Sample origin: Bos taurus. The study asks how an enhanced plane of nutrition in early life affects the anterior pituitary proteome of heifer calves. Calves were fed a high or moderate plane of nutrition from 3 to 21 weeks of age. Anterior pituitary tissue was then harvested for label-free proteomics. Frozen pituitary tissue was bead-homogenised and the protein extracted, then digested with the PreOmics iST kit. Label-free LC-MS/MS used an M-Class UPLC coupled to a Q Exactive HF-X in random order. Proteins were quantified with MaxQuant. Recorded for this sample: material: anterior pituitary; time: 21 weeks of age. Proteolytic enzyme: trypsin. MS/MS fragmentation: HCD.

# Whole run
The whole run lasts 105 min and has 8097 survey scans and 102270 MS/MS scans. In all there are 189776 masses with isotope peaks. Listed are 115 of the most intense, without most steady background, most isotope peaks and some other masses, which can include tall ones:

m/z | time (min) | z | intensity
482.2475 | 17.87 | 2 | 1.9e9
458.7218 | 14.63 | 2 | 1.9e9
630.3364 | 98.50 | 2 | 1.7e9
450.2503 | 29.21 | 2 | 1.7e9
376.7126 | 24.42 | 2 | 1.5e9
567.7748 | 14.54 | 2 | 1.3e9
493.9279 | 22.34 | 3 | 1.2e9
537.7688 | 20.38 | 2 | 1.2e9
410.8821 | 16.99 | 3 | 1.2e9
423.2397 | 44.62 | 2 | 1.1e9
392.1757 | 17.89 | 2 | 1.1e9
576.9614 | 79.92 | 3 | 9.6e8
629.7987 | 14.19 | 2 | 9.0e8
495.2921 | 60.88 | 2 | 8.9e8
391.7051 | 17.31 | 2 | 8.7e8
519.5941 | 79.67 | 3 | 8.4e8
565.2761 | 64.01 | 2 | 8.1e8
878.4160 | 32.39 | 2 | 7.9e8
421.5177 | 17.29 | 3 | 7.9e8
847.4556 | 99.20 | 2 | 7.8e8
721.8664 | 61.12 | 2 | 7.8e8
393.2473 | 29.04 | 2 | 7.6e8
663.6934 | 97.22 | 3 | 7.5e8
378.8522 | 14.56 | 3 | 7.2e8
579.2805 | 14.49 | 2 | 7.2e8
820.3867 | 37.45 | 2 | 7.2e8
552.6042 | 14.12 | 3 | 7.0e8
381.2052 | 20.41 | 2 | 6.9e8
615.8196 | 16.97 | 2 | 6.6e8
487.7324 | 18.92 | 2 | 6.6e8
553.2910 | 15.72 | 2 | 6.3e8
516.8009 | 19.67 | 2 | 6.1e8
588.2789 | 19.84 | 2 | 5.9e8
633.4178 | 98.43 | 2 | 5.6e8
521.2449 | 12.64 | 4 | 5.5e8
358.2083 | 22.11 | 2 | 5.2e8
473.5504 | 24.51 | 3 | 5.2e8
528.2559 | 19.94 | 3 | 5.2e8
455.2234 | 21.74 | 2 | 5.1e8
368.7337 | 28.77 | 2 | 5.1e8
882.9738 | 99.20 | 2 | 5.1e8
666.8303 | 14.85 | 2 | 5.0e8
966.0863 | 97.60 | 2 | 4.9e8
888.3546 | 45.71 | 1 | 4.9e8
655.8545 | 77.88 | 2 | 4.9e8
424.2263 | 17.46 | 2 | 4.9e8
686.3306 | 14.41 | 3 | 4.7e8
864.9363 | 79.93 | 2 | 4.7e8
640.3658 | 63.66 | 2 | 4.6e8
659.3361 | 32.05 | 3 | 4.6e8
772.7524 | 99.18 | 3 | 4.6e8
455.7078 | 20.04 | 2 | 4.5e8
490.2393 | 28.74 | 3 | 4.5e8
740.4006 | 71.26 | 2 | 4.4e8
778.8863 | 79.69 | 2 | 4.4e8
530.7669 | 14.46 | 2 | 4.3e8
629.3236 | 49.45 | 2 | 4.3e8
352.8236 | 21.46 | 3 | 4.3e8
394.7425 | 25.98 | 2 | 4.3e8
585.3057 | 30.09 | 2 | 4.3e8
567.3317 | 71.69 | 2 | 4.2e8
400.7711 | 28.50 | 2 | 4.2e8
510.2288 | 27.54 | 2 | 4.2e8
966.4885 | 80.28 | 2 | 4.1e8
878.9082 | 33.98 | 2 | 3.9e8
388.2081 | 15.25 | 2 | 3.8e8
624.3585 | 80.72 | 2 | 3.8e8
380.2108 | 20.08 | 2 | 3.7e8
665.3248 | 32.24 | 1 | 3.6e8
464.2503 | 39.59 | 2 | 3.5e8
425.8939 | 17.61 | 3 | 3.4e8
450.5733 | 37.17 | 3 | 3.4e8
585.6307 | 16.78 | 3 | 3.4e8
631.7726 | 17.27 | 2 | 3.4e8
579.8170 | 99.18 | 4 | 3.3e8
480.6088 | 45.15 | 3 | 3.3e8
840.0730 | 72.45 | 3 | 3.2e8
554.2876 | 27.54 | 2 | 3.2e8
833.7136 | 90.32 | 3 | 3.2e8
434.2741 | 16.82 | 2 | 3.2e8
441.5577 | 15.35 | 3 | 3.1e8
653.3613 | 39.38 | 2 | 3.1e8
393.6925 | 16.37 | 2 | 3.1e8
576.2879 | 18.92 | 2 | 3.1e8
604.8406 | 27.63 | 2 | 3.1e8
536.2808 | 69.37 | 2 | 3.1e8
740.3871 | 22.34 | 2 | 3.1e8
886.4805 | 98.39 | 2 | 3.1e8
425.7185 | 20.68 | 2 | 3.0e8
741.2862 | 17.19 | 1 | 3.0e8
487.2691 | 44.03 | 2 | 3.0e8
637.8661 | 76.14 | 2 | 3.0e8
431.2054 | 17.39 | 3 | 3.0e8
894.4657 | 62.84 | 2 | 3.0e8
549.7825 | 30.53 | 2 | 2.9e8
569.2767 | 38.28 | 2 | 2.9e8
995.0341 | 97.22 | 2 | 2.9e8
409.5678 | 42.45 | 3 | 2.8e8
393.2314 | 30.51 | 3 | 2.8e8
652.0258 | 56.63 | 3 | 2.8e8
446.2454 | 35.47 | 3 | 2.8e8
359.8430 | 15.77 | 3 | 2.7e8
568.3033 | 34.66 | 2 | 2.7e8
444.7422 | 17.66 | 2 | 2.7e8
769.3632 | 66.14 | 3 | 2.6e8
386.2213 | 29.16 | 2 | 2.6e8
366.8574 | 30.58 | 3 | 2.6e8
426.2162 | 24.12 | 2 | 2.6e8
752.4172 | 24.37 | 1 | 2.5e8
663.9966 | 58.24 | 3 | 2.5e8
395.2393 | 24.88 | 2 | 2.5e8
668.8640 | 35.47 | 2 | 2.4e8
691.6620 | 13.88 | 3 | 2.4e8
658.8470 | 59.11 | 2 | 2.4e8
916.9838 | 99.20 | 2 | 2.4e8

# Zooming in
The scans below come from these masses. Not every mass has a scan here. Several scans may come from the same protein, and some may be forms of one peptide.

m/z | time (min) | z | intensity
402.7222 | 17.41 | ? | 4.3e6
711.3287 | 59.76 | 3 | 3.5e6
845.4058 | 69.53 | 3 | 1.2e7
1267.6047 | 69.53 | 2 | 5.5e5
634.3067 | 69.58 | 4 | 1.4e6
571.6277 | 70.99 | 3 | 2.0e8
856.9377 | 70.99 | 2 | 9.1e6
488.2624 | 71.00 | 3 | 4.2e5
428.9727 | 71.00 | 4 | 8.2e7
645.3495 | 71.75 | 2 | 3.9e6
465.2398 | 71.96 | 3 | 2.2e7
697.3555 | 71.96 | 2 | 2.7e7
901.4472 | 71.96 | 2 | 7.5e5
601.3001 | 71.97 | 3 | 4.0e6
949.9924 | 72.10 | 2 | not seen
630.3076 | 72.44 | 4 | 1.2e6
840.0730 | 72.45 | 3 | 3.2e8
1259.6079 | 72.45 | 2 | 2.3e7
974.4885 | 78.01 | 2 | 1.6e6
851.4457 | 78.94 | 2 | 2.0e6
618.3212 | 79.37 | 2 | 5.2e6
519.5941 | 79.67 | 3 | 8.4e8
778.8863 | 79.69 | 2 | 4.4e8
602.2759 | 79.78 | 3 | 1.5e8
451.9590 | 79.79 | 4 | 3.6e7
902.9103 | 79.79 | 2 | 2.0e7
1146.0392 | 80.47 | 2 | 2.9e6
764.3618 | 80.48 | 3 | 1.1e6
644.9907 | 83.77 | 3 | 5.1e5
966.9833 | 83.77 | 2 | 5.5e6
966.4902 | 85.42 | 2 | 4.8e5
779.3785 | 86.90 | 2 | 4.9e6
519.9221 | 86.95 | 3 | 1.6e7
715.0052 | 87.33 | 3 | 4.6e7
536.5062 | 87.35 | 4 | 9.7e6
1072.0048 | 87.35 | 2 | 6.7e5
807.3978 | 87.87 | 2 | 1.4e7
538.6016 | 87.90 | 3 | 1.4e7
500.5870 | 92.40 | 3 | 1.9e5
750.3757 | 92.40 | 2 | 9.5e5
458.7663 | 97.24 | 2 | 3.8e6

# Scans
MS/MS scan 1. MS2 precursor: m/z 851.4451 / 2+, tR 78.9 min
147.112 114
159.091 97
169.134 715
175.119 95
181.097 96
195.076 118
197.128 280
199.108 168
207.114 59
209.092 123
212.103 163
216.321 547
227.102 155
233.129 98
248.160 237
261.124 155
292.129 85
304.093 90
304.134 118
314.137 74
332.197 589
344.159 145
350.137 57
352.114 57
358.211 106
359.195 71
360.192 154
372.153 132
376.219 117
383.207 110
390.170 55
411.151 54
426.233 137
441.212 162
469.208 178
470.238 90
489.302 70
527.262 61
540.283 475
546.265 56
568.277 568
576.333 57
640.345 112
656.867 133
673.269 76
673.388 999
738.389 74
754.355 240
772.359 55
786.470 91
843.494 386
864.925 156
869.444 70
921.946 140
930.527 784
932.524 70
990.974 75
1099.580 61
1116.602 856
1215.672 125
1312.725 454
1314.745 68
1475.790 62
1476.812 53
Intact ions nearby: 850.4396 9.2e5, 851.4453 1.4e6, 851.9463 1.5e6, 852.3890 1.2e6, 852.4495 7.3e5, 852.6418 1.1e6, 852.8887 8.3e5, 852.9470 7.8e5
Rank 1: EPYPVWSGLPSLQTK (confidence 99%)
From: Prolactin (PRL, P01239)
Assigned peaks: 147.112 y1; 159.091 immonium W; 169.134 internal PV-CO; 197.128 internal PV; 199.108 a2; 209.092 b2-H2O; 227.102 b2; 233.129 internal PY-CO; 248.160 y2; 261.124 internal PY; 358.211 y3-H2O; 359.195 y3-NH3; 360.192 internal YPV; 372.153 b3-H2O; 376.219 y3; 383.207 internal PVW; 390.170 b3; 426.233 internal PSLQ; 469.208 b4-H2O; 470.238 internal PVWS; 489.302 y4; 527.262 internal PVWSG; 568.277 b5-H2O; 576.333 y5; 640.345 internal PVWSGL; 656.867 y12^2; 673.388 y6; 754.355 b6-H2O; 772.359 b6; 786.470 y7; 843.494 y8; 930.527 y9; 1099.580 y10-NH3; 1116.602 y10; 1215.672 y11; 1312.725 y12; 1475.790 y13

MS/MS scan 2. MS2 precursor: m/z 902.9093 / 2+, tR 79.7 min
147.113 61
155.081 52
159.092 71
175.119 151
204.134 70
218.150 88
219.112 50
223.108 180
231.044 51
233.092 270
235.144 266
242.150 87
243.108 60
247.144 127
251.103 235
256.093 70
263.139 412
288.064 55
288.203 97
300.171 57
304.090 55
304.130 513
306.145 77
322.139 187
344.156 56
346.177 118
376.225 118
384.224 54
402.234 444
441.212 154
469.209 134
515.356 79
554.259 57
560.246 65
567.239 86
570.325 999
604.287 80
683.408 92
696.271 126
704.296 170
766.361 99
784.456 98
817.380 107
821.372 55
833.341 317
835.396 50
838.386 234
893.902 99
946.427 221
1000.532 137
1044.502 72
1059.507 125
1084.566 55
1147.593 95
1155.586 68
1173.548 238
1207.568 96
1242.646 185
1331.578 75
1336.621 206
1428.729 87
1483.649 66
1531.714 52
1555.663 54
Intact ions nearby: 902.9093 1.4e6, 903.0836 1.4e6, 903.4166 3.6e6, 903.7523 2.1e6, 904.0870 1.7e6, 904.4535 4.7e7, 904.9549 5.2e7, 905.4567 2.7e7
Rank 1: YSAFYNLLHC(gsh)LR (confidence 90%)
From: Prolactin (PRL, P01239)
Assigned peaks: 175.119 y1; 223.108 a2; 233.092 b2-H2O; 251.103 b2; 288.203 y2; 304.130 b3-H2O; 306.145 internal SAF; 322.139 b3; 441.212 a4; 469.209 b4; 821.372 y11^2; 833.341 y4; 893.902 parent-H2O^2; 946.427 y5; 1059.507 y6; 1173.548 y7; 1336.621 y8

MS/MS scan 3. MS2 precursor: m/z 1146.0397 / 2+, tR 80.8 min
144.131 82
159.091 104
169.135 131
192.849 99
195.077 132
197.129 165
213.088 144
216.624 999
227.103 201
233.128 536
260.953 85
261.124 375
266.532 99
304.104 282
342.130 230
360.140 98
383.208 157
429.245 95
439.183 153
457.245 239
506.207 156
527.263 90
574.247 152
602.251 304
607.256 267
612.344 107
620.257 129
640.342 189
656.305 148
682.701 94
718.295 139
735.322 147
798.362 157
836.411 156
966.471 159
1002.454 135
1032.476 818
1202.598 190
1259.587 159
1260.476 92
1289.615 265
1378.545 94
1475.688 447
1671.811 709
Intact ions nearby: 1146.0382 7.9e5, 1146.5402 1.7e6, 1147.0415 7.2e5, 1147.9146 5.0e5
Rank 1: ETEPYPVWSGLPSLQTKDED (confidence 90%)
From: Prolactin (PRL, P01239)
Assigned peaks: 159.091 immonium W; 169.135 internal PV-CO; 197.129 internal PV; 213.088 b2-H2O; 227.103 internal EP; 233.128 internal PY-CO; 261.124 internal PY; 342.130 b3-H2O; 360.140 b3; 383.208 internal PVW; 439.183 b4-H2O; 457.245 internal PYPV; 506.207 y4; 527.263 internal PVWSG; 602.251 b5-H2O; 607.256 y5; 620.257 b5; 640.342 internal PVWSGL; 718.295 y6-NH3; 735.322 y6; 798.362 b7-H2O; 836.411 y15^2; 966.471 y17^2; 1002.454 b8; 1032.476 y9; 1202.598 y11; 1259.587 b11; 1289.615 y12; 1475.688 y13; 1671.811 y15

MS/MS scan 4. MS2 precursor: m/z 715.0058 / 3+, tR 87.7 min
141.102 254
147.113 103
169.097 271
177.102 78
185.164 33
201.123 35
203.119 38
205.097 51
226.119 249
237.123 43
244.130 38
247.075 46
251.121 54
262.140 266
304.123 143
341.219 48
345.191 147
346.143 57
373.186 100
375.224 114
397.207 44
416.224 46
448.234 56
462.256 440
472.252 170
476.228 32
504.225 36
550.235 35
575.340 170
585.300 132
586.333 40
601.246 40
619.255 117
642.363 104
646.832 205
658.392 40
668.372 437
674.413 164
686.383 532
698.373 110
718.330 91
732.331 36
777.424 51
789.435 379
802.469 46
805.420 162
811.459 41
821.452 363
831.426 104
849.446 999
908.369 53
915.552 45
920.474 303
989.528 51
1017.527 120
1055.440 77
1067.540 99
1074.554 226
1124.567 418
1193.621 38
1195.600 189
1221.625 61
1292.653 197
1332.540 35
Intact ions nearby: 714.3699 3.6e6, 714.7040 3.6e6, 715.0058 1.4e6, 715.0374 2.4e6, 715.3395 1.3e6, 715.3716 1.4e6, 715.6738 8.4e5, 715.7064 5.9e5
Rank 1: DEDARYSAFYNLLHC(cam)LR (confidence 90%)
From: Prolactin (PRL, P01239)
Assigned peaks: 448.234 y3; 585.300 y4; 601.246 b10-NH3^2; 698.373 y5; 811.459 y6; 908.369 b8; 1055.440 b9; 1332.540 b11
Probably co-isolated: VRTDITYPAGFMDVISIDK, 3+, precursor 714.37. Ions: 147.113 y1; 262.140 y2; 375.224 y3; 462.256 y4; 472.252 b4; 575.340 y5; 686.383 b6; 789.435 y7; 849.446 b7; 920.474 y8; 1017.527 b9; 1067.540 y9; 1074.554 b10; 1124.567 y10; 1195.600 y11; 1221.625 b11; 1292.653 y12

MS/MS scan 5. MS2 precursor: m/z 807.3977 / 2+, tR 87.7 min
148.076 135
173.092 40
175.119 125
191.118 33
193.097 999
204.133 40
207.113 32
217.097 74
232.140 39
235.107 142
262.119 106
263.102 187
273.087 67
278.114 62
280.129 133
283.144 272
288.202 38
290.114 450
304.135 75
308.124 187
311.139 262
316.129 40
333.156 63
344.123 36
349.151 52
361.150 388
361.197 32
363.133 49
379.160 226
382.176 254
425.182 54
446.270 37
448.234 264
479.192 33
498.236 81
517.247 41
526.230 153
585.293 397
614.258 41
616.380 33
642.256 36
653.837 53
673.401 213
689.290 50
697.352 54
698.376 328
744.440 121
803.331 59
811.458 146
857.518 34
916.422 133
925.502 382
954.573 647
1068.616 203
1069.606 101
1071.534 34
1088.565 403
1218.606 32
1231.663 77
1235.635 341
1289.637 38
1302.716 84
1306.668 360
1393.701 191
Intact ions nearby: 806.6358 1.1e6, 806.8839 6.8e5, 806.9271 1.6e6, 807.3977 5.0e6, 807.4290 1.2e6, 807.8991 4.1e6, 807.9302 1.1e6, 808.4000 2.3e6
Relative to scan 4, this peptide measures about 529.21 Da lighter. Recurring here: that scan's y3, y4, y5 and y6. Moved by the same mass: that scan's b8 to 379.160 (b3 here), b9 to 526.230 (b4 here), b11 to 803.331 (b6 here).
Rank 1: (cam)-YSAFYNLLHC(cam)LR (confidence 90%)
From: Prolactin (PRL, P01239)
Assigned peaks: 175.119 y1; 193.097 a1; 278.114 internal YN; 280.129 a2; 283.144 internal FY-CO; 288.202 y2; 290.114 b2-H2O; 308.124 b2; 311.139 internal FY; 361.150 b3-H2O; 379.160 b3; 382.176 internal AFY; 425.182 internal FYN; 448.234 y3; 498.236 a4; 526.230 b4; 585.293 y4; 653.837 y10^2; 689.290 b5; 697.352 y11^2; 698.376 y5; 803.331 b6; 811.458 y6; 916.422 b7; 925.502 y7; 1071.534 y8-NH3; 1088.565 y8; 1218.606 y9-NH3; 1235.635 y9; 1289.637 y10-NH3; 1306.668 y10; 1393.701 y11

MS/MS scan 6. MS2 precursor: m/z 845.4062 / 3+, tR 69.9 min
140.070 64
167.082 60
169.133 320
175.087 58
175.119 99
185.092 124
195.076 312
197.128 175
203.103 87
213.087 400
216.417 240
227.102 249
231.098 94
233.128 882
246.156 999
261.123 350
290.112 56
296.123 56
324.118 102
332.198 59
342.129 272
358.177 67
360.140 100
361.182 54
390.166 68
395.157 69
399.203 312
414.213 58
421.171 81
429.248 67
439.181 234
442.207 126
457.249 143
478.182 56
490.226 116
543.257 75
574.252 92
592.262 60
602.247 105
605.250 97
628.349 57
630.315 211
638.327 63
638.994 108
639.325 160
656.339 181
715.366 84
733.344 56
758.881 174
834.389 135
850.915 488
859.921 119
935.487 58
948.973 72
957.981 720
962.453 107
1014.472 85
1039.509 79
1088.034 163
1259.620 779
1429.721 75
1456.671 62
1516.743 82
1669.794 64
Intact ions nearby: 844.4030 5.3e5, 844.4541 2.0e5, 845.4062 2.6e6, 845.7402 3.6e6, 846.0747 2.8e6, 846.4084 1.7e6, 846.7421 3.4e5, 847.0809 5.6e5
Against scan 3, the neutral mass is about 243.13 Da heavier. Recurring here: that scan's b3. Moved by the same mass, divided by the ion's charge: that scan's y15^2 to 957.981 (y17^2 here), y17^2 to 1088.034 (y19^2 here).
Rank 1: ETEPYPVW(ox)SGLPSLQTKDEDAR (confidence 85%); alternatively ETEPYP(ox)VWSGLPSLQTKDEDAR (confidence 5%)
The peaks do not settle the modification site.
From: Prolactin (PRL, P01239)
Assigned peaks for the leading candidate: 167.082 internal PS-H2O; 169.133 internal PV-CO; 175.119 y1; 185.092 internal PS; 197.128 internal PV; 203.103 a2; 213.087 b2-H2O; 227.102 internal EP; 231.098 b2; 233.128 internal PY-CO; 246.156 y2; 261.123 internal PY; 290.112 internal W(ox)S; 342.129 b3-H2O; 358.177 y6-H2O^2; 360.140 b3; 361.182 y3; 390.166 internal EPY; 399.203 internal PVW(ox); 439.181 b4-H2O; 490.226 y4; 543.257 internal PVW(ox)SG; 602.247 b5-H2O; 605.250 y5; 630.315 y11^2; 656.339 internal PVW(ox)SGL; 715.366 y13^2; 733.344 y6; 758.881 y14^2; 834.389 y7; 850.915 y15-H2O^2; 859.921 y15^2; 948.973 y17-H2O^2; 957.981 y17^2; 962.453 y8; 1014.472 b18-NH3^2; 1039.509 y18^2; 1088.034 y19^2; 1259.620 y11; 1429.721 y13; 1516.743 y14

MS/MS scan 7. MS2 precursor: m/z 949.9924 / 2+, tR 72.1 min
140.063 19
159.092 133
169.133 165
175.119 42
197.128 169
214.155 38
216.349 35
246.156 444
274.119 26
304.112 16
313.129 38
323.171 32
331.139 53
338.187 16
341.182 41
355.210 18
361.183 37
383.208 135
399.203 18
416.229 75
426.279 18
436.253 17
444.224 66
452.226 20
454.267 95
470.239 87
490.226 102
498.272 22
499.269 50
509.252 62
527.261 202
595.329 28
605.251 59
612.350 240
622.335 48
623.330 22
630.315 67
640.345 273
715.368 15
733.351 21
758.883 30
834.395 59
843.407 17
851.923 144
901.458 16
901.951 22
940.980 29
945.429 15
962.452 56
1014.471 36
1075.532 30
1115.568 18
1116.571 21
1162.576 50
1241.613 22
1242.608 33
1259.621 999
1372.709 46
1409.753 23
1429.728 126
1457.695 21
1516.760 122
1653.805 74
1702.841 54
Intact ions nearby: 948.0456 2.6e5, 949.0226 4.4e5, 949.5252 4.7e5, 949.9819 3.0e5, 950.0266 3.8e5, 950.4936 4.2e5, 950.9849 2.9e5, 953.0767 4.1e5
Relative to scan 6, this peptide measures about 635.23 Da lighter. Recurring here: scan 6's y7, y8, y11, y11^2, y13, y13^2, y14 and y14^2.
Rank 1: PVWSGLPSLQTKDEDAR (confidence 90%)
From: Prolactin (PRL, P01239)
Assigned peaks: 159.092 immonium W; 169.133 a2; 175.119 y1; 197.128 b2; 246.156 y2; 274.119 internal WS; 313.129 internal WSG-H2O; 331.139 internal WSG; 355.210 a3; 361.183 y3; 383.208 b3; 444.224 internal WSGL; 452.226 b4-H2O; 470.239 b4; 490.226 y4; 499.269 a5; 509.252 b5-H2O; 527.261 b5; 605.251 y5; 612.350 a6; 622.335 b6-H2O; 630.315 y11^2; 640.345 b6; 715.368 y13^2; 733.351 y6; 758.883 y14^2; 834.395 y7; 843.407 y15-NH3^2; 851.923 y15^2; 901.458 y16^2; 940.980 parent-H2O^2; 945.429 y8-NH3; 962.452 y8; 1075.532 y9; 1162.576 y10; 1241.613 y11-H2O; 1242.608 y11-H2O M+1; 1259.621 y11; 1372.709 y12; 1409.753 b13; 1429.728 y13; 1516.760 y14; 1653.805 b15; 1702.841 y15

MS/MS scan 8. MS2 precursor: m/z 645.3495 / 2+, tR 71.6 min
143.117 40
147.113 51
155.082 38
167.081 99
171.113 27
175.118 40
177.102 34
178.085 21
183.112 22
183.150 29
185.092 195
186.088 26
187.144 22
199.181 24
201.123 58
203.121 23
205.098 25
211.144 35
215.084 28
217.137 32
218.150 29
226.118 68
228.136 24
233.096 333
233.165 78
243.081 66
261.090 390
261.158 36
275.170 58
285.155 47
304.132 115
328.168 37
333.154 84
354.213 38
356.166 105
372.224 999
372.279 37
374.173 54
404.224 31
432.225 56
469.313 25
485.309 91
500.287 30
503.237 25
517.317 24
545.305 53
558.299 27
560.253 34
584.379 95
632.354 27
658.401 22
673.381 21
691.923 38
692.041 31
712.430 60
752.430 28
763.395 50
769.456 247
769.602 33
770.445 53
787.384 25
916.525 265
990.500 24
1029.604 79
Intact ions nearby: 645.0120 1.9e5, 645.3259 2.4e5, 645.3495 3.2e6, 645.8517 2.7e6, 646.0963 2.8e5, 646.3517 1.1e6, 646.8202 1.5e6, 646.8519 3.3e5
Rank 1: EMIFGQVIPGAK (confidence 99%)
From: Prolactin (PRL, P01239)
Assigned peaks: 147.113 y1; 155.082 internal PG; 177.102 internal FG-CO; 183.150 internal IP-CO; 186.088 internal GQ; 201.123 y2-NH3; 205.098 internal FG; 211.144 internal IP; 218.150 y2; 226.118 internal PGA; 228.136 internal QV; 233.096 a2; 233.165 internal IF-CO; 243.081 b2-H2O; 261.090 b2; 261.158 internal IF; 275.170 y3; 285.155 internal GQV; 333.154 internal FGQ; 354.213 y4-H2O; 356.166 b3-H2O; 372.224 y4; 374.173 b3; 432.225 internal FGQV; 485.309 y5; 503.237 b4-H2O; 560.253 b5-H2O; 584.379 y6; 712.430 y7; 752.430 y8-NH3; 769.456 y8; 787.384 b7-H2O; 916.525 y9; 1029.604 y10

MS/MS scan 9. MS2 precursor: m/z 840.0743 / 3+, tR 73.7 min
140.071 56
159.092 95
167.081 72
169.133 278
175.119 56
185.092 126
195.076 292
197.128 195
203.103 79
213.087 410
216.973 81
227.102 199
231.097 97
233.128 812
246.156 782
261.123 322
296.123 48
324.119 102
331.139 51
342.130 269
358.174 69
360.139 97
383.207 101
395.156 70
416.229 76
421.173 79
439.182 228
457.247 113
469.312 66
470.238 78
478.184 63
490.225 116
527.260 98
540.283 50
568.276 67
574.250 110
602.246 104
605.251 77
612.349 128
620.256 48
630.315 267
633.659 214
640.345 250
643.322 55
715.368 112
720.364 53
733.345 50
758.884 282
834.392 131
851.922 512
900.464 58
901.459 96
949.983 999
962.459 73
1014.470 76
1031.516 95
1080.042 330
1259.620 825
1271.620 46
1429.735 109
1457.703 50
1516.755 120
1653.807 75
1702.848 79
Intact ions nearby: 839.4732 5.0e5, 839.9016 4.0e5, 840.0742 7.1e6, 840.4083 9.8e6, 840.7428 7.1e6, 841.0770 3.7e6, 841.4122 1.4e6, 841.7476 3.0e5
Relative to scan 6, the neutral mass is about 16.00 Da lighter. Shared peaks include scan 6's y7, y8, y11, y11^2, y13, y13^2, y14 and y14^2. Moved by the same mass, divided by the ion's charge: that scan's y15^2 to 851.922, y17^2 to 949.983, y18^2 to 1031.516, y19^2 to 1080.042.
Rank 1: ETEPYPVWSGLPSLQTKDEDAR (confidence 99%)
From: Prolactin (PRL, P01239)
Assigned peaks: 159.092 immonium W; 167.081 internal PS-H2O; 169.133 internal PV-CO; 175.119 y1; 185.092 internal PS; 197.128 internal PV; 203.103 a2; 213.087 b2-H2O; 227.102 internal EP; 231.097 b2; 233.128 internal PY-CO; 246.156 y2; 261.123 internal PY; 331.139 internal WSG; 342.130 b3-H2O; 358.174 y6-H2O^2; 360.139 b3; 383.207 internal PVW; 439.182 b4-H2O; 457.247 internal PYPV; 470.238 internal PVWS; 490.225 y4; 527.260 internal PVWSG; 602.246 b5-H2O; 605.251 y5; 620.256 b5; 630.315 y11^2; 640.345 internal PVWSGL; 643.322 internal PYPVW; 715.368 y13^2; 720.364 y19^3; 733.345 y6; 758.884 y14^2; 834.392 y7; 851.922 y15^2; 901.459 y16^2; 949.983 y17^2; 962.459 y8; 1031.516 y18^2; 1080.042 y19^2; 1259.620 y11; 1429.735 y13; 1516.755 y14; 1702.848 y15

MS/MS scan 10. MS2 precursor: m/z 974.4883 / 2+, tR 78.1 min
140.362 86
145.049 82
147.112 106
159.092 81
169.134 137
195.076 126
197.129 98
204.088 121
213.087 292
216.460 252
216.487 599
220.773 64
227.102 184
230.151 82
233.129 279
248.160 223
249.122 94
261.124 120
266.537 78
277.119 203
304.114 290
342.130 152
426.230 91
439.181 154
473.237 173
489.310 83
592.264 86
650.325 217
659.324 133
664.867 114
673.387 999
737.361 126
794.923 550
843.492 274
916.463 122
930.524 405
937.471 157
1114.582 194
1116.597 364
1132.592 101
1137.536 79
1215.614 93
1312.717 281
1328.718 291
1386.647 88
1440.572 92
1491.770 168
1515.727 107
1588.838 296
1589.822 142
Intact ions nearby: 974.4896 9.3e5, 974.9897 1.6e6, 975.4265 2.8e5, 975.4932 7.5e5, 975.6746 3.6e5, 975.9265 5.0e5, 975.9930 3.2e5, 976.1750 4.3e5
Against scan 6, the neutral mass is about 586.23 Da lighter. Moved by the same mass: that scan's y6 to 147.112 (y1 here), y7 to 248.160 (y2 here), y11 to 673.387 (y6 here), y13 to 843.492 (y8 here), y14 to 930.524 (y9 here).
Rank 1: ETEPYP(ox)VWSGLPSLQTK (confidence 60%); alternatively ETEPYPVW(ox)SGLPSLQTK (confidence 15%)
The peaks do not settle the modification site.
From: Prolactin (PRL, P01239), if the peptide is right
Assigned peaks for the leading candidate: 147.112 y1; 159.092 immonium W; 213.087 b2-H2O; 227.102 internal EP; 230.151 y2-H2O; 233.129 internal PY-CO; 248.160 y2; 249.122 internal YP(ox)-CO; 261.124 internal PY; 277.119 internal YP(ox); 342.130 b3-H2O; 439.181 b4-H2O; 473.237 internal PYP(ox)V; 489.310 y4; 664.867 y12^2; 673.387 y6; 794.923 y14^2; 843.492 y8; 930.524 y9; 1116.597 y10; 1328.718 y12; 1491.770 y13; 1588.838 y14

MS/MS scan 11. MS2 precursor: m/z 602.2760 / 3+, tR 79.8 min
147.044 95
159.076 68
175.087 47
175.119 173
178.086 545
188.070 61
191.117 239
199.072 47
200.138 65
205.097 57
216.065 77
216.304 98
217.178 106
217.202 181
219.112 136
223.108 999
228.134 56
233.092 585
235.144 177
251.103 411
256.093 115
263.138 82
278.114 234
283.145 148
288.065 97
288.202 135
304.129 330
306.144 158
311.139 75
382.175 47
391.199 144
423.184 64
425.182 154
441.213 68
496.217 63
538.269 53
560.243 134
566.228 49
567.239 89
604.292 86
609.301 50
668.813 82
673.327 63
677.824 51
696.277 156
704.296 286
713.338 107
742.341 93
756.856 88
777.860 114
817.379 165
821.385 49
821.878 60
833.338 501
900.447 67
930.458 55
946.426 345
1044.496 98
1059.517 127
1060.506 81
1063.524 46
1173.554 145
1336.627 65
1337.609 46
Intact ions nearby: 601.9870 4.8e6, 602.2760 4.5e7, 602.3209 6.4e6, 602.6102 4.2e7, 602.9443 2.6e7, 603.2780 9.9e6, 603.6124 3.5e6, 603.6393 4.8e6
The same neutral mass as scan 2, in a different charge state and at about the same time. Shared peaks include that scan's y1, y2, y4, y5, y6, y7, y8 and y11^2.
Rank 1: YSAFYNLLHC(gsh)LR (confidence 90%)
From: Prolactin (PRL, P01239)
Assigned peaks: 159.076 internal SA; 175.119 y1; 191.117 internal AF-CO; 200.138 internal NL-CO; 219.112 internal AF; 223.108 a2; 228.134 internal NL; 233.092 b2-H2O; 251.103 b2; 278.114 internal YN; 283.145 internal FY-CO; 288.202 y2; 304.129 b3-H2O; 306.144 internal SAF; 311.139 internal FY; 382.175 internal AFY; 391.199 internal YNL; 425.182 internal FYN; 496.217 internal AFYN; 538.269 internal FYNL; 668.813 y8^2; 696.277 y3; 742.341 y9^2; 777.860 y10^2; 821.385 y11^2; 833.338 y4; 946.426 y5; 1059.517 y6; 1173.554 y7; 1336.627 y8

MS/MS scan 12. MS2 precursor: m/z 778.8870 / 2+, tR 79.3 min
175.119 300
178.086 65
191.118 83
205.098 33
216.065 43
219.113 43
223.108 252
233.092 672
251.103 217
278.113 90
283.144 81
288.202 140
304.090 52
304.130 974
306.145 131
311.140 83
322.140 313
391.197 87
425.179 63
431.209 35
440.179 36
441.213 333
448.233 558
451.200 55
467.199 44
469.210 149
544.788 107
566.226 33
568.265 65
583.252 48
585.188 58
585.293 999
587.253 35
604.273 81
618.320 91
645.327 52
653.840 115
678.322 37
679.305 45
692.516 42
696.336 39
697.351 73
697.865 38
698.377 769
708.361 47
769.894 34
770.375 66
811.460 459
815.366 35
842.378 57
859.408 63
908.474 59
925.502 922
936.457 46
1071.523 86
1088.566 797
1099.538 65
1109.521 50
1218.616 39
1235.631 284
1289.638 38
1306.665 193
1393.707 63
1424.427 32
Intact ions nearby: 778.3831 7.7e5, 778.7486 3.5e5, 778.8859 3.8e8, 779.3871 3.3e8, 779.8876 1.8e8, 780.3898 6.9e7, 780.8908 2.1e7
Against scan 5, this peptide measures about 57.02 Da lighter. The peaks in common include that scan's y6, y7, y8, y9, y10, y10^2, y11 and y11^2. Moved by the same mass: that scan's b2 to 251.103, b3 to 322.140, b4 to 469.210, b7 to 859.408.
Rank 1: YSAFYNLLHC(cam)LR (confidence 99%)
From: Prolactin (PRL, P01239)
Assigned peaks: 175.119 y1; 191.118 internal AF-CO; 219.113 internal AF; 223.108 a2; 233.092 b2-H2O; 251.103 b2; 278.113 internal YN; 283.144 internal FY-CO; 288.202 y2; 304.130 b3-H2O; 306.145 internal SAF; 311.140 internal FY; 322.140 b3; 391.197 internal YNL; 425.179 internal FYN; 431.209 y3-NH3; 441.213 a4; 448.233 y3; 451.200 b4-H2O; 469.210 b4; 544.788 y8^2; 568.265 y4-NH3; 585.293 y4; 618.320 y9^2; 645.327 y10-NH3^2; 653.840 y10^2; 697.351 y11^2; 698.377 y5; 770.375 parent-NH3^2; 811.460 y6; 842.378 b7-NH3; 859.408 b7; 908.474 y7-NH3; 925.502 y7; 1088.566 y8; 1218.616 y9-NH3; 1235.631 y9; 1289.638 y10-NH3; 1306.665 y10; 1393.707 y11

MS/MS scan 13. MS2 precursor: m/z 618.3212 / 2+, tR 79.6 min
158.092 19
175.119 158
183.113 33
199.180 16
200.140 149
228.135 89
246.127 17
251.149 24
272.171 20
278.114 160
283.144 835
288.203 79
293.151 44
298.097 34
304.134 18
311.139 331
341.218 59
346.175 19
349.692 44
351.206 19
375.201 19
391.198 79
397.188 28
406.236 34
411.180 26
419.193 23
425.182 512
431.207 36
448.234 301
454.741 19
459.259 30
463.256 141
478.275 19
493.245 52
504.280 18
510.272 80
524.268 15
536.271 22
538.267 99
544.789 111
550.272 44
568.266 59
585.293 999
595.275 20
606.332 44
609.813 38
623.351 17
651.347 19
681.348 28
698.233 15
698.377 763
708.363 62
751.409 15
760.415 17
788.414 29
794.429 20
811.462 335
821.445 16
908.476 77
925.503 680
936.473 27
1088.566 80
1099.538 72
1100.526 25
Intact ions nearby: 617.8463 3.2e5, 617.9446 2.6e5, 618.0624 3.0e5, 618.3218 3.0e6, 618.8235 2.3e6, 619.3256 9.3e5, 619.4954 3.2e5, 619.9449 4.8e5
Compared with scan 12, the neutral mass is about 321.13 Da lighter. The peaks in common include scan 12's y2, y3, y4, y5, y6, y7, y8 and y8^2. Moved by the same mass: that scan's b7 to 538.267 (b4 here).
Rank 1: FYNLLHC(cam)LR (confidence 99%)
From: Prolactin (PRL, P01239)
Assigned peaks: 158.092 y1-NH3; 175.119 y1; 200.140 internal NL-CO; 228.135 internal NL; 251.149 internal LH; 278.114 internal YN; 283.144 a2; 288.203 y2; 293.151 y4^2; 298.097 internal HC(cam); 311.139 b2; 341.218 internal NLL; 349.692 y5^2; 391.198 internal YNL; 397.188 a3; 406.236 y6^2; 411.180 internal LHC(cam); 425.182 b3; 431.207 y3-NH3; 448.234 y3; 454.741 y7-NH3^2; 463.256 y7^2; 478.275 internal NLLH; 504.280 internal YNLL; 510.272 a4; 524.268 internal LLHC(cam); 536.271 y8-NH3^2; 538.267 b4; 544.789 y8^2; 568.266 y4-NH3; 585.293 y4; 609.813 parent-NH3^2; 651.347 b5; 681.348 y5-NH3; 698.377 y5; 760.415 a6; 788.414 b6; 794.429 y6-NH3; 811.462 y6; 908.476 y7-NH3; 925.503 y7; 1088.566 y8

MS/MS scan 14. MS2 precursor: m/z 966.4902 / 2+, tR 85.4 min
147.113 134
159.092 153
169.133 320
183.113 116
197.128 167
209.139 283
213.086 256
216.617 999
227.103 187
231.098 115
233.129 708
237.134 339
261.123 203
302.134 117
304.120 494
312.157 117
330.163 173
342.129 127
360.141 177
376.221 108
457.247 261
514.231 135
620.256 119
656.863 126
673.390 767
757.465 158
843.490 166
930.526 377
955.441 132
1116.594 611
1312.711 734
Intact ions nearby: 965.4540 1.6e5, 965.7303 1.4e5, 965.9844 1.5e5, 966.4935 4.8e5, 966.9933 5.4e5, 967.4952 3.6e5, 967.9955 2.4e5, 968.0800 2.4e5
Compared with scan 1, the neutral mass is about 230.09 Da heavier. The peaks in common include scan 1's y1, y3, y6, y8, y9, y10, y12 and y12^2. Shifted by that mass: scan 1's b3 to 620.256 (b5 here).
Rank 1: ETEPYPVWSGLPSLQTK (confidence 99%)
From: Prolactin (PRL, P01239)
Assigned peaks: 147.113 y1; 159.092 immonium W; 169.133 internal PV-CO; 197.128 internal PV; 213.086 b2-H2O; 227.103 internal EP; 231.098 b2; 233.129 internal PY-CO; 261.123 internal PY; 342.129 b3-H2O; 360.141 b3; 376.221 y3; 457.247 y9-NH3^2; 620.256 b5; 656.863 y12^2; 673.390 y6; 843.490 y8; 930.526 y9; 1116.594 y10; 1312.711 y12

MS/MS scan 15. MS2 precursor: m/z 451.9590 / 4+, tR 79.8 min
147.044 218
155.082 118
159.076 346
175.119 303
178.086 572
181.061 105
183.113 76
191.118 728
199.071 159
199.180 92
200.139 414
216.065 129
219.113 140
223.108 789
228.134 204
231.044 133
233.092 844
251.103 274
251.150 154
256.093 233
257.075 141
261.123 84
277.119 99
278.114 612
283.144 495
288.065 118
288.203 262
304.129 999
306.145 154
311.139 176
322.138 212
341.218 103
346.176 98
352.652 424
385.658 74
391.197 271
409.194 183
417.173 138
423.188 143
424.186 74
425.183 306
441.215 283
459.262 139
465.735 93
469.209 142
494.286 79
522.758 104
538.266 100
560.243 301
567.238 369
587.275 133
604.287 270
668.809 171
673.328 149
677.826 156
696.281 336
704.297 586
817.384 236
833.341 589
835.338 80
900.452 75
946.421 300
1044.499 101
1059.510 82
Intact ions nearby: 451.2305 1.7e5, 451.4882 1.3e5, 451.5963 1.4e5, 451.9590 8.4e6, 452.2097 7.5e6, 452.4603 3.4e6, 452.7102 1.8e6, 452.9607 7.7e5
The same neutral mass as scan 11, at another charge and at about the same time. Shared peaks include scan 11's b2, y1, y2, y3, y4, y5, y6 and y8^2.
Rank 1: YSAFYNLLHC(gsh)LR (confidence 90%)
From: Prolactin (PRL, P01239)
Assigned peaks: 175.119 y1; 223.108 a2; 233.092 b2-H2O; 251.103 b2; 288.203 y2; 304.129 b3-H2O; 306.145 internal SAF; 322.138 b3; 341.218 internal NLL; 391.197 internal YNL; 417.173 y4^2; 425.183 internal FYN; 441.215 a4; 469.209 b4; 538.266 internal FYNL; 587.275 y7^2; 668.809 y8^2; 696.281 y3; 833.341 y4; 946.421 y5; 1059.510 y6

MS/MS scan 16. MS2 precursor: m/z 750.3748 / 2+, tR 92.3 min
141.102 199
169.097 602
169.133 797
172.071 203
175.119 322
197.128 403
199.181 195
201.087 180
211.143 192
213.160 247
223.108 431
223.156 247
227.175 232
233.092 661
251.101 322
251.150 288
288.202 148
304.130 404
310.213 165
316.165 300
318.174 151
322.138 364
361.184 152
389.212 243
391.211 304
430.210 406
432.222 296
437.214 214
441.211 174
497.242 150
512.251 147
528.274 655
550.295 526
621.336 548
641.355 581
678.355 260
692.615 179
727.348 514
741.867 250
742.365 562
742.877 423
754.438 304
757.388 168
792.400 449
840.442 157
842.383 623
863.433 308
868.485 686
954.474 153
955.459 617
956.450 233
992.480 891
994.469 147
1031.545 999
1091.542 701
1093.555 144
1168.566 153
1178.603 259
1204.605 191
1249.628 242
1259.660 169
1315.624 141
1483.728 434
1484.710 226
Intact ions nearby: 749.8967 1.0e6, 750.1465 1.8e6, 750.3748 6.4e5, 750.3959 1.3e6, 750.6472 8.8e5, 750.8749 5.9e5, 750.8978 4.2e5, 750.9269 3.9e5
Relative to scan 12, the neutral mass is about 57.02 Da lighter. The peaks in common include scan 12's b2, b3, y1 and y2. Shifted by that mass: scan 12's y3 to 391.211, y4 to 528.274, y5 to 641.355, y6 to 754.438, y7 to 868.485.
Rank 1: YSAFYNLLHCLR (confidence 99%)
From: Prolactin (PRL, P01239)
Assigned peaks: 175.119 y1; 199.181 internal LL-CO; 223.108 a2; 223.156 internal LH-CO; 227.175 internal LL; 233.092 b2-H2O; 251.101 b2; 251.150 internal LH; 288.202 y2; 304.130 b3-H2O; 322.138 b3; 391.211 y3; 528.274 y4; 641.355 y5; 741.867 parent-NH3^2; 754.438 y6; 868.485 y7; 954.474 b8-H2O; 955.459 b8-NH3; 1031.545 y8; 1091.542 b9-H2O; 1178.603 y9

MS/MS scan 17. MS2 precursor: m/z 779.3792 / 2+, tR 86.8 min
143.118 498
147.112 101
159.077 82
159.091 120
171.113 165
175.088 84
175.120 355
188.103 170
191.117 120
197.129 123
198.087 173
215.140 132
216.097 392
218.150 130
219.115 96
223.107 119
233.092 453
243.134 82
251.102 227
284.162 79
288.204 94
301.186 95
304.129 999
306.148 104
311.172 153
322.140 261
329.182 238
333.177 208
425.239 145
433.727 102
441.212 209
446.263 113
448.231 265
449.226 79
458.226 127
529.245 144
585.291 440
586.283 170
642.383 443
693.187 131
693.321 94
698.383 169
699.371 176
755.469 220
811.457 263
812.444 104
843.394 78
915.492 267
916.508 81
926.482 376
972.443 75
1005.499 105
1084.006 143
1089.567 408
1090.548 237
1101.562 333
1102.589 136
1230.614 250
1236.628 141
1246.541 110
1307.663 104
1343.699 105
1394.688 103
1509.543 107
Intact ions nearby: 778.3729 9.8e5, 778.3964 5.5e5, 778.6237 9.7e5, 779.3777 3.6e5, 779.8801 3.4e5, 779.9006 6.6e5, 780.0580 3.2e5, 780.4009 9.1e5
Against scan 12, this peptide measures about 0.98 Da heavier. The peaks in common include scan 12's b2, b3, y1, y2, y3, y4, y5 and y6. Moved by the same mass: that scan's y7 to 926.482, y8 to 1089.567, y9 to 1236.628, y10 to 1307.663, y11 to 1394.688.
Rank 1: YSAFYN(deam)LLHC(cam)LR (confidence 95%)
From: Prolactin (PRL, P01239)
Assigned peaks: 175.120 y1; 223.107 a2; 233.092 b2-H2O; 251.102 b2; 288.204 y2; 304.129 b3-H2O; 322.140 b3; 448.231 y3; 585.291 y4; 698.383 y5; 811.457 y6; 926.482 y7; 1089.567 y8; 1236.628 y9; 1307.663 y10; 1394.688 y11

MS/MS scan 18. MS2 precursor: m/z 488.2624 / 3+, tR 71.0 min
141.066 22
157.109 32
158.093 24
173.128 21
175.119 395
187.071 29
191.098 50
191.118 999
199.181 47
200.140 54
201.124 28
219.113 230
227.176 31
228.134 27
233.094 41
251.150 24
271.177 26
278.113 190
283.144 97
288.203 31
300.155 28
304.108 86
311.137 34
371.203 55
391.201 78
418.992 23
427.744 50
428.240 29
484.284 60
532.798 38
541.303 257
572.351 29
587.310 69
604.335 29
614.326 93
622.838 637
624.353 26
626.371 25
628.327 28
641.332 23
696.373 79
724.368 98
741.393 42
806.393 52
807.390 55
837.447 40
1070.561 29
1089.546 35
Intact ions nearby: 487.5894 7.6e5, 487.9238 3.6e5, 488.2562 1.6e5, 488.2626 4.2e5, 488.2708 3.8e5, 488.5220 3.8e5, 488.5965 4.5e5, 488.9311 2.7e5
Rank 1: AFYNLLHC(cam)LRR (confidence 99%)
From: Prolactin (PRL, P01239)
Assigned peaks: 157.109 y1-H2O; 158.093 y1-NH3; 175.119 y1; 191.118 a2; 199.181 internal LL-CO; 200.140 internal NL-CO; 219.113 b2; 227.176 internal LL; 228.134 internal NL; 251.150 internal LH; 278.113 internal YN; 283.144 internal FY-CO; 311.137 internal FY; 371.203 y5^2; 391.201 internal YNL; 427.744 y6^2; 484.284 y7^2; 532.798 y8-NH3^2; 541.303 y8^2; 587.310 y4-NH3; 604.335 y4; 614.326 y9-NH3^2; 622.838 y9^2; 696.373 y10^2; 724.368 y5-NH3; 741.393 y5; 837.447 y6-NH3

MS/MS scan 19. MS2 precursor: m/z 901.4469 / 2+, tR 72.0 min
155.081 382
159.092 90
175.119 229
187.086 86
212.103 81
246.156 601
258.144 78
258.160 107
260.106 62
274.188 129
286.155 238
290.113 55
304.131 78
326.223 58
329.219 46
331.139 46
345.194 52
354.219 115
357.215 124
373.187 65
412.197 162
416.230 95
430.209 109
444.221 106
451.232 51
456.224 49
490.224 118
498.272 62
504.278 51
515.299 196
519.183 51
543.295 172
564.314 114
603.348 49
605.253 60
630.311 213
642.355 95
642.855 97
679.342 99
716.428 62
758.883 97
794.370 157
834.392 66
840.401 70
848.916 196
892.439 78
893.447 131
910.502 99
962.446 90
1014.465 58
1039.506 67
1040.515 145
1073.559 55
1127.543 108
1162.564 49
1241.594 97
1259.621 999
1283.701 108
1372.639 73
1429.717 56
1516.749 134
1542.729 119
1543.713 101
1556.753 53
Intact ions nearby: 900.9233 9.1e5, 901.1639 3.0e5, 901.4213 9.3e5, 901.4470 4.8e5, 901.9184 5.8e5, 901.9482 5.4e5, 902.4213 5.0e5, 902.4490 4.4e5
Against scan 7, the neutral mass is about 97.09 Da lighter. The peaks in common include scan 7's y7, y8, y10, y11, y11^2, y13, y14 and y14^2.
Rank 1: VWSGLPSLQTKDEDAR (confidence 90%)
From: Prolactin (PRL, P01239)
Assigned peaks: 159.092 immonium W; 175.119 y1; 246.156 y2; 258.144 internal SGL; 258.160 a2; 286.155 b2; 331.139 internal WSG; 345.194 a3; 373.187 b3; 412.197 b4-H2O; 430.209 b4; 444.221 internal WSGL; 490.224 y4; 515.299 a5; 543.295 b5; 605.253 y5; 630.311 y11^2; 758.883 y14^2; 834.392 y7; 892.439 parent-H2O^2; 962.446 y8; 1162.564 y10; 1241.594 y11-H2O; 1259.621 y11; 1429.717 y13; 1516.749 y14; 1556.753 b14

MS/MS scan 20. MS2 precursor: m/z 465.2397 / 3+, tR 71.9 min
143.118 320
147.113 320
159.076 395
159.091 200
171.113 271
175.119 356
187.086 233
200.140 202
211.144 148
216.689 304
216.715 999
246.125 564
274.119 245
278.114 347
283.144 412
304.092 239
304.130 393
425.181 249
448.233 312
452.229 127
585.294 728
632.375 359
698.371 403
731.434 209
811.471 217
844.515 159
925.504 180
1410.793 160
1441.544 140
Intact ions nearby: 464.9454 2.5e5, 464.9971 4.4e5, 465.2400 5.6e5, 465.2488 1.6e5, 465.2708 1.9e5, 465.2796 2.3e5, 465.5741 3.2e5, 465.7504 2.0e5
Against scan 13, this peptide measures about 158.07 Da heavier. Shared peaks include scan 13's y1, y3, y4, y5 and y7.
Rank 1: SAFYNLLHC(cam)LR (confidence 99%)
From: Prolactin (PRL, P01239)
Assigned peaks: 159.076 b2; 175.119 y1; 425.181 internal FYN; 448.233 y3; 585.294 y4; 698.371 y5; 925.504 y7

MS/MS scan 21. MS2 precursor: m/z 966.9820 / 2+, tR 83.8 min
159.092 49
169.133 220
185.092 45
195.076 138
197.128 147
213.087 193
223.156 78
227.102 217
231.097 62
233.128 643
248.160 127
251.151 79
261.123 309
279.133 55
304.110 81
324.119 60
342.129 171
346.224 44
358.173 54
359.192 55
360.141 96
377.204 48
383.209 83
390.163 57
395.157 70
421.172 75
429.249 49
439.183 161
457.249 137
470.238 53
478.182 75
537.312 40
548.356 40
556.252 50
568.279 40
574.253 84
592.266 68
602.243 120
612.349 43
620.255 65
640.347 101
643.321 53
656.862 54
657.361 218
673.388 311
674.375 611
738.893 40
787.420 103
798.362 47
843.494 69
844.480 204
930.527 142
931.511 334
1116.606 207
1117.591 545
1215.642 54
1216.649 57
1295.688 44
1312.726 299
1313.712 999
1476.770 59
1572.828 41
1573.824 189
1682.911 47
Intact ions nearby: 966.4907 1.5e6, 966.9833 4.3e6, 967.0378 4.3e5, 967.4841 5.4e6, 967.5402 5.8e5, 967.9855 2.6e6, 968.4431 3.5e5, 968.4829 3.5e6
Compared with scan 14, the neutral mass is about 0.98 Da heavier. Recurring here: that scan's b2, b3 and b5. Shifted by that mass: scan 14's y3 to 377.204, y6 to 674.375, y8 to 844.480, y9 to 931.511, y10 to 1117.591.
Rank 1: ETEPYPVWSGLPSLQ(deam)TK (confidence 99%)
From: Prolactin (PRL, P01239)
Assigned peaks: 159.092 immonium W; 169.133 internal PV-CO; 185.092 internal PS; 197.128 internal PV; 213.087 b2-H2O; 227.102 internal EP; 231.097 b2; 233.128 internal PY-CO; 248.160 y2; 261.123 internal PY; 342.129 b3-H2O; 359.192 y3-H2O; 360.141 b3; 377.204 y3; 383.209 internal PVW; 390.163 internal EPY; 439.183 b4-H2O; 457.249 y9-H2O^2; 470.238 internal PVWS; 592.266 a5; 602.243 b5-H2O; 620.255 b5; 640.347 internal PVWSGL; 643.321 internal PYPVW; 657.361 y12^2; 674.375 y6; 738.893 y13^2; 787.420 y14^2; 798.362 b7-H2O; 844.480 y8; 931.511 y9; 1117.591 y10; 1216.649 y11; 1295.688 y12-H2O; 1313.712 y12; 1476.770 y13; 1573.824 y14

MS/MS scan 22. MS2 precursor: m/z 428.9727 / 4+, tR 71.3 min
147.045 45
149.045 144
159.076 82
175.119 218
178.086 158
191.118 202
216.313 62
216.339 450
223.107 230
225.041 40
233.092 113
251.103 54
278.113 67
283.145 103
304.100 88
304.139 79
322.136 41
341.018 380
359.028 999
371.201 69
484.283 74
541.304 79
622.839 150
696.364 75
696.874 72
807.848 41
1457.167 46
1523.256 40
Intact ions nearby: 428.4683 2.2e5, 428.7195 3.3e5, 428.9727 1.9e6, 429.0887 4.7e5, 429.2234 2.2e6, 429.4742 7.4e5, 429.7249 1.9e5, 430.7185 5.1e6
Compared with scan 12, this peptide measures about 156.10 Da heavier. The peaks in common include that scan's b2, b3 and y1. Moved by the same mass, divided by the ion's charge: scan 12's y8^2 to 622.839 (y9^2 here), y9^2 to 696.364 (y10^2 here).
Rank 1: YSAFYNLLHC(cam)LRR (confidence 99%)
From: Prolactin (PRL, P01239)
Assigned peaks: 175.119 y1; 223.107 a2; 233.092 b2-H2O; 251.103 b2; 322.136 b3; 371.201 y5^2; 484.283 y7^2; 541.304 y8^2; 622.839 y9^2; 696.364 y10^2

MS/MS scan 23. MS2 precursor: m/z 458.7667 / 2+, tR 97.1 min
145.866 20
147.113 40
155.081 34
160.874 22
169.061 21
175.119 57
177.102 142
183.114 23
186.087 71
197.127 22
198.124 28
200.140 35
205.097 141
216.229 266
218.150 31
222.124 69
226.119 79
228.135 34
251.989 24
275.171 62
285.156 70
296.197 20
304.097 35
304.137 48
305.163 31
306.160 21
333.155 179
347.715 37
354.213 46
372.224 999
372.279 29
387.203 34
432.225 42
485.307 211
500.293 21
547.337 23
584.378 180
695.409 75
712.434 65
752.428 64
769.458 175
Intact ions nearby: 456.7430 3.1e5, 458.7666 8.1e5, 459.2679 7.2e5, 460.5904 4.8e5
Compared with scan 8, the neutral mass is about 373.17 Da lighter. The peaks in common include scan 8's y1, y2, y3, y4, y5, y6, y7 and y8.
Rank 1: FGQVIPGAK (confidence 99%)
From: Prolactin (PRL, P01239)
Assigned peaks: 147.113 y1; 155.081 internal PG; 177.102 a2; 186.087 internal GQ; 200.140 y2-H2O; 205.097 b2; 218.150 y2; 226.119 internal PGA; 228.135 internal QV; 275.171 y3; 285.156 internal GQV; 305.163 a3; 333.155 b3; 354.213 y4-H2O; 372.224 y4; 432.225 b4; 485.307 y5; 584.378 y6; 695.409 y7-NH3; 712.434 y7; 752.428 y8-NH3; 769.458 y8

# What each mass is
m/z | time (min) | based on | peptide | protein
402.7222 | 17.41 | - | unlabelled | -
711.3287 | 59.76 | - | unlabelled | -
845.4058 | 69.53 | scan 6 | ETEPYPVW(ox)SGLPSLQTKDEDAR (site uncertain) | PRL
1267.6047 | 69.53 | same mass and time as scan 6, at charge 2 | ETEPYPVW(ox)SGLPSLQTKDEDAR (site uncertain) | PRL
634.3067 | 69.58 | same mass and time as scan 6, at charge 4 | ETEPYPVW(ox)SGLPSLQTKDEDAR (site uncertain) | PRL
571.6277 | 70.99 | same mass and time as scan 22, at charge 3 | YSAFYNLLHC(cam)LRR | PRL
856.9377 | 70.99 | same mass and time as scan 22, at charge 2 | YSAFYNLLHC(cam)LRR | PRL
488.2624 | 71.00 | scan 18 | AFYNLLHC(cam)LRR | PRL
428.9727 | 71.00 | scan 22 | YSAFYNLLHC(cam)LRR | PRL
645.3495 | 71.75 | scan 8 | EMIFGQVIPGAK | PRL
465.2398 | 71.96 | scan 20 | SAFYNLLHC(cam)LR | PRL
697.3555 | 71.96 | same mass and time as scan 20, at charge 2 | SAFYNLLHC(cam)LR | PRL
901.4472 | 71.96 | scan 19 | VWSGLPSLQTKDEDAR | PRL
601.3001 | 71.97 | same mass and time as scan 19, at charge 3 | VWSGLPSLQTKDEDAR | PRL
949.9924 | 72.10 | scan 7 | PVWSGLPSLQTKDEDAR | PRL
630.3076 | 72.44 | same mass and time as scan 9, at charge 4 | ETEPYPVWSGLPSLQTKDEDAR | PRL
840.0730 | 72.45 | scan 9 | ETEPYPVWSGLPSLQTKDEDAR | PRL
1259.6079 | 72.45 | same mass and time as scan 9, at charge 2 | ETEPYPVWSGLPSLQTKDEDAR | PRL
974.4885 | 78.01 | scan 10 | ETEPYP(ox)VWSGLPSLQTK (uncertain) | PRL, if the peptide is right
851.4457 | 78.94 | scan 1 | EPYPVWSGLPSLQTK | PRL
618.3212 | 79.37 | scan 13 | FYNLLHC(cam)LR | PRL
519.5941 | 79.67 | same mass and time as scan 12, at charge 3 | YSAFYNLLHC(cam)LR | PRL
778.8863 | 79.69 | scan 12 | YSAFYNLLHC(cam)LR | PRL
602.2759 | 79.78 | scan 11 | YSAFYNLLHC(gsh)LR | PRL
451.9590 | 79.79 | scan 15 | YSAFYNLLHC(gsh)LR | PRL
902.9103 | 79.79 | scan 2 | YSAFYNLLHC(gsh)LR | PRL
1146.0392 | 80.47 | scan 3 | ETEPYPVWSGLPSLQTKDED | PRL
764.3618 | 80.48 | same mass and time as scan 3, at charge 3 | ETEPYPVWSGLPSLQTKDED | PRL
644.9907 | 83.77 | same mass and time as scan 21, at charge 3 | ETEPYPVWSGLPSLQ(deam)TK | PRL
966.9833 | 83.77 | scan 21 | ETEPYPVWSGLPSLQ(deam)TK | PRL
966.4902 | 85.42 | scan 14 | ETEPYPVWSGLPSLQTK | PRL
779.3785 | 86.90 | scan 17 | YSAFYN(deam)LLHC(cam)LR | PRL
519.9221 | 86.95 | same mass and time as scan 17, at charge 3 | YSAFYN(deam)LLHC(cam)LR | PRL
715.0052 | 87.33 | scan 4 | DEDARYSAFYNLLHC(cam)LR | PRL
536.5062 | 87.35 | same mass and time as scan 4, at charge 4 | DEDARYSAFYNLLHC(cam)LR | PRL
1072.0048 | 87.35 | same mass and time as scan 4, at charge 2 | DEDARYSAFYNLLHC(cam)LR | PRL
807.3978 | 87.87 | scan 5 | (cam)-YSAFYNLLHC(cam)LR | PRL
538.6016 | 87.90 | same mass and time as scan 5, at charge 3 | (cam)-YSAFYNLLHC(cam)LR | PRL
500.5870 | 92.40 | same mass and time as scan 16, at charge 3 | YSAFYNLLHCLR | PRL
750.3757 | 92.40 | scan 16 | YSAFYNLLHCLR | PRL
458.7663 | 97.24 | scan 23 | FGQVIPGAK | PRL

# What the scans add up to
- Scans 1, 2, 3, 4, 5, 6, 7, 8, 9, 11, 12, 13, 14, 15, 16, 17, 18, 19, 20, 21, 22 and 23: 14 peptides of Prolactin (PRL, P01239). These scans cover residues 161-207 of its 229 residues. Scan 10 may belong here too.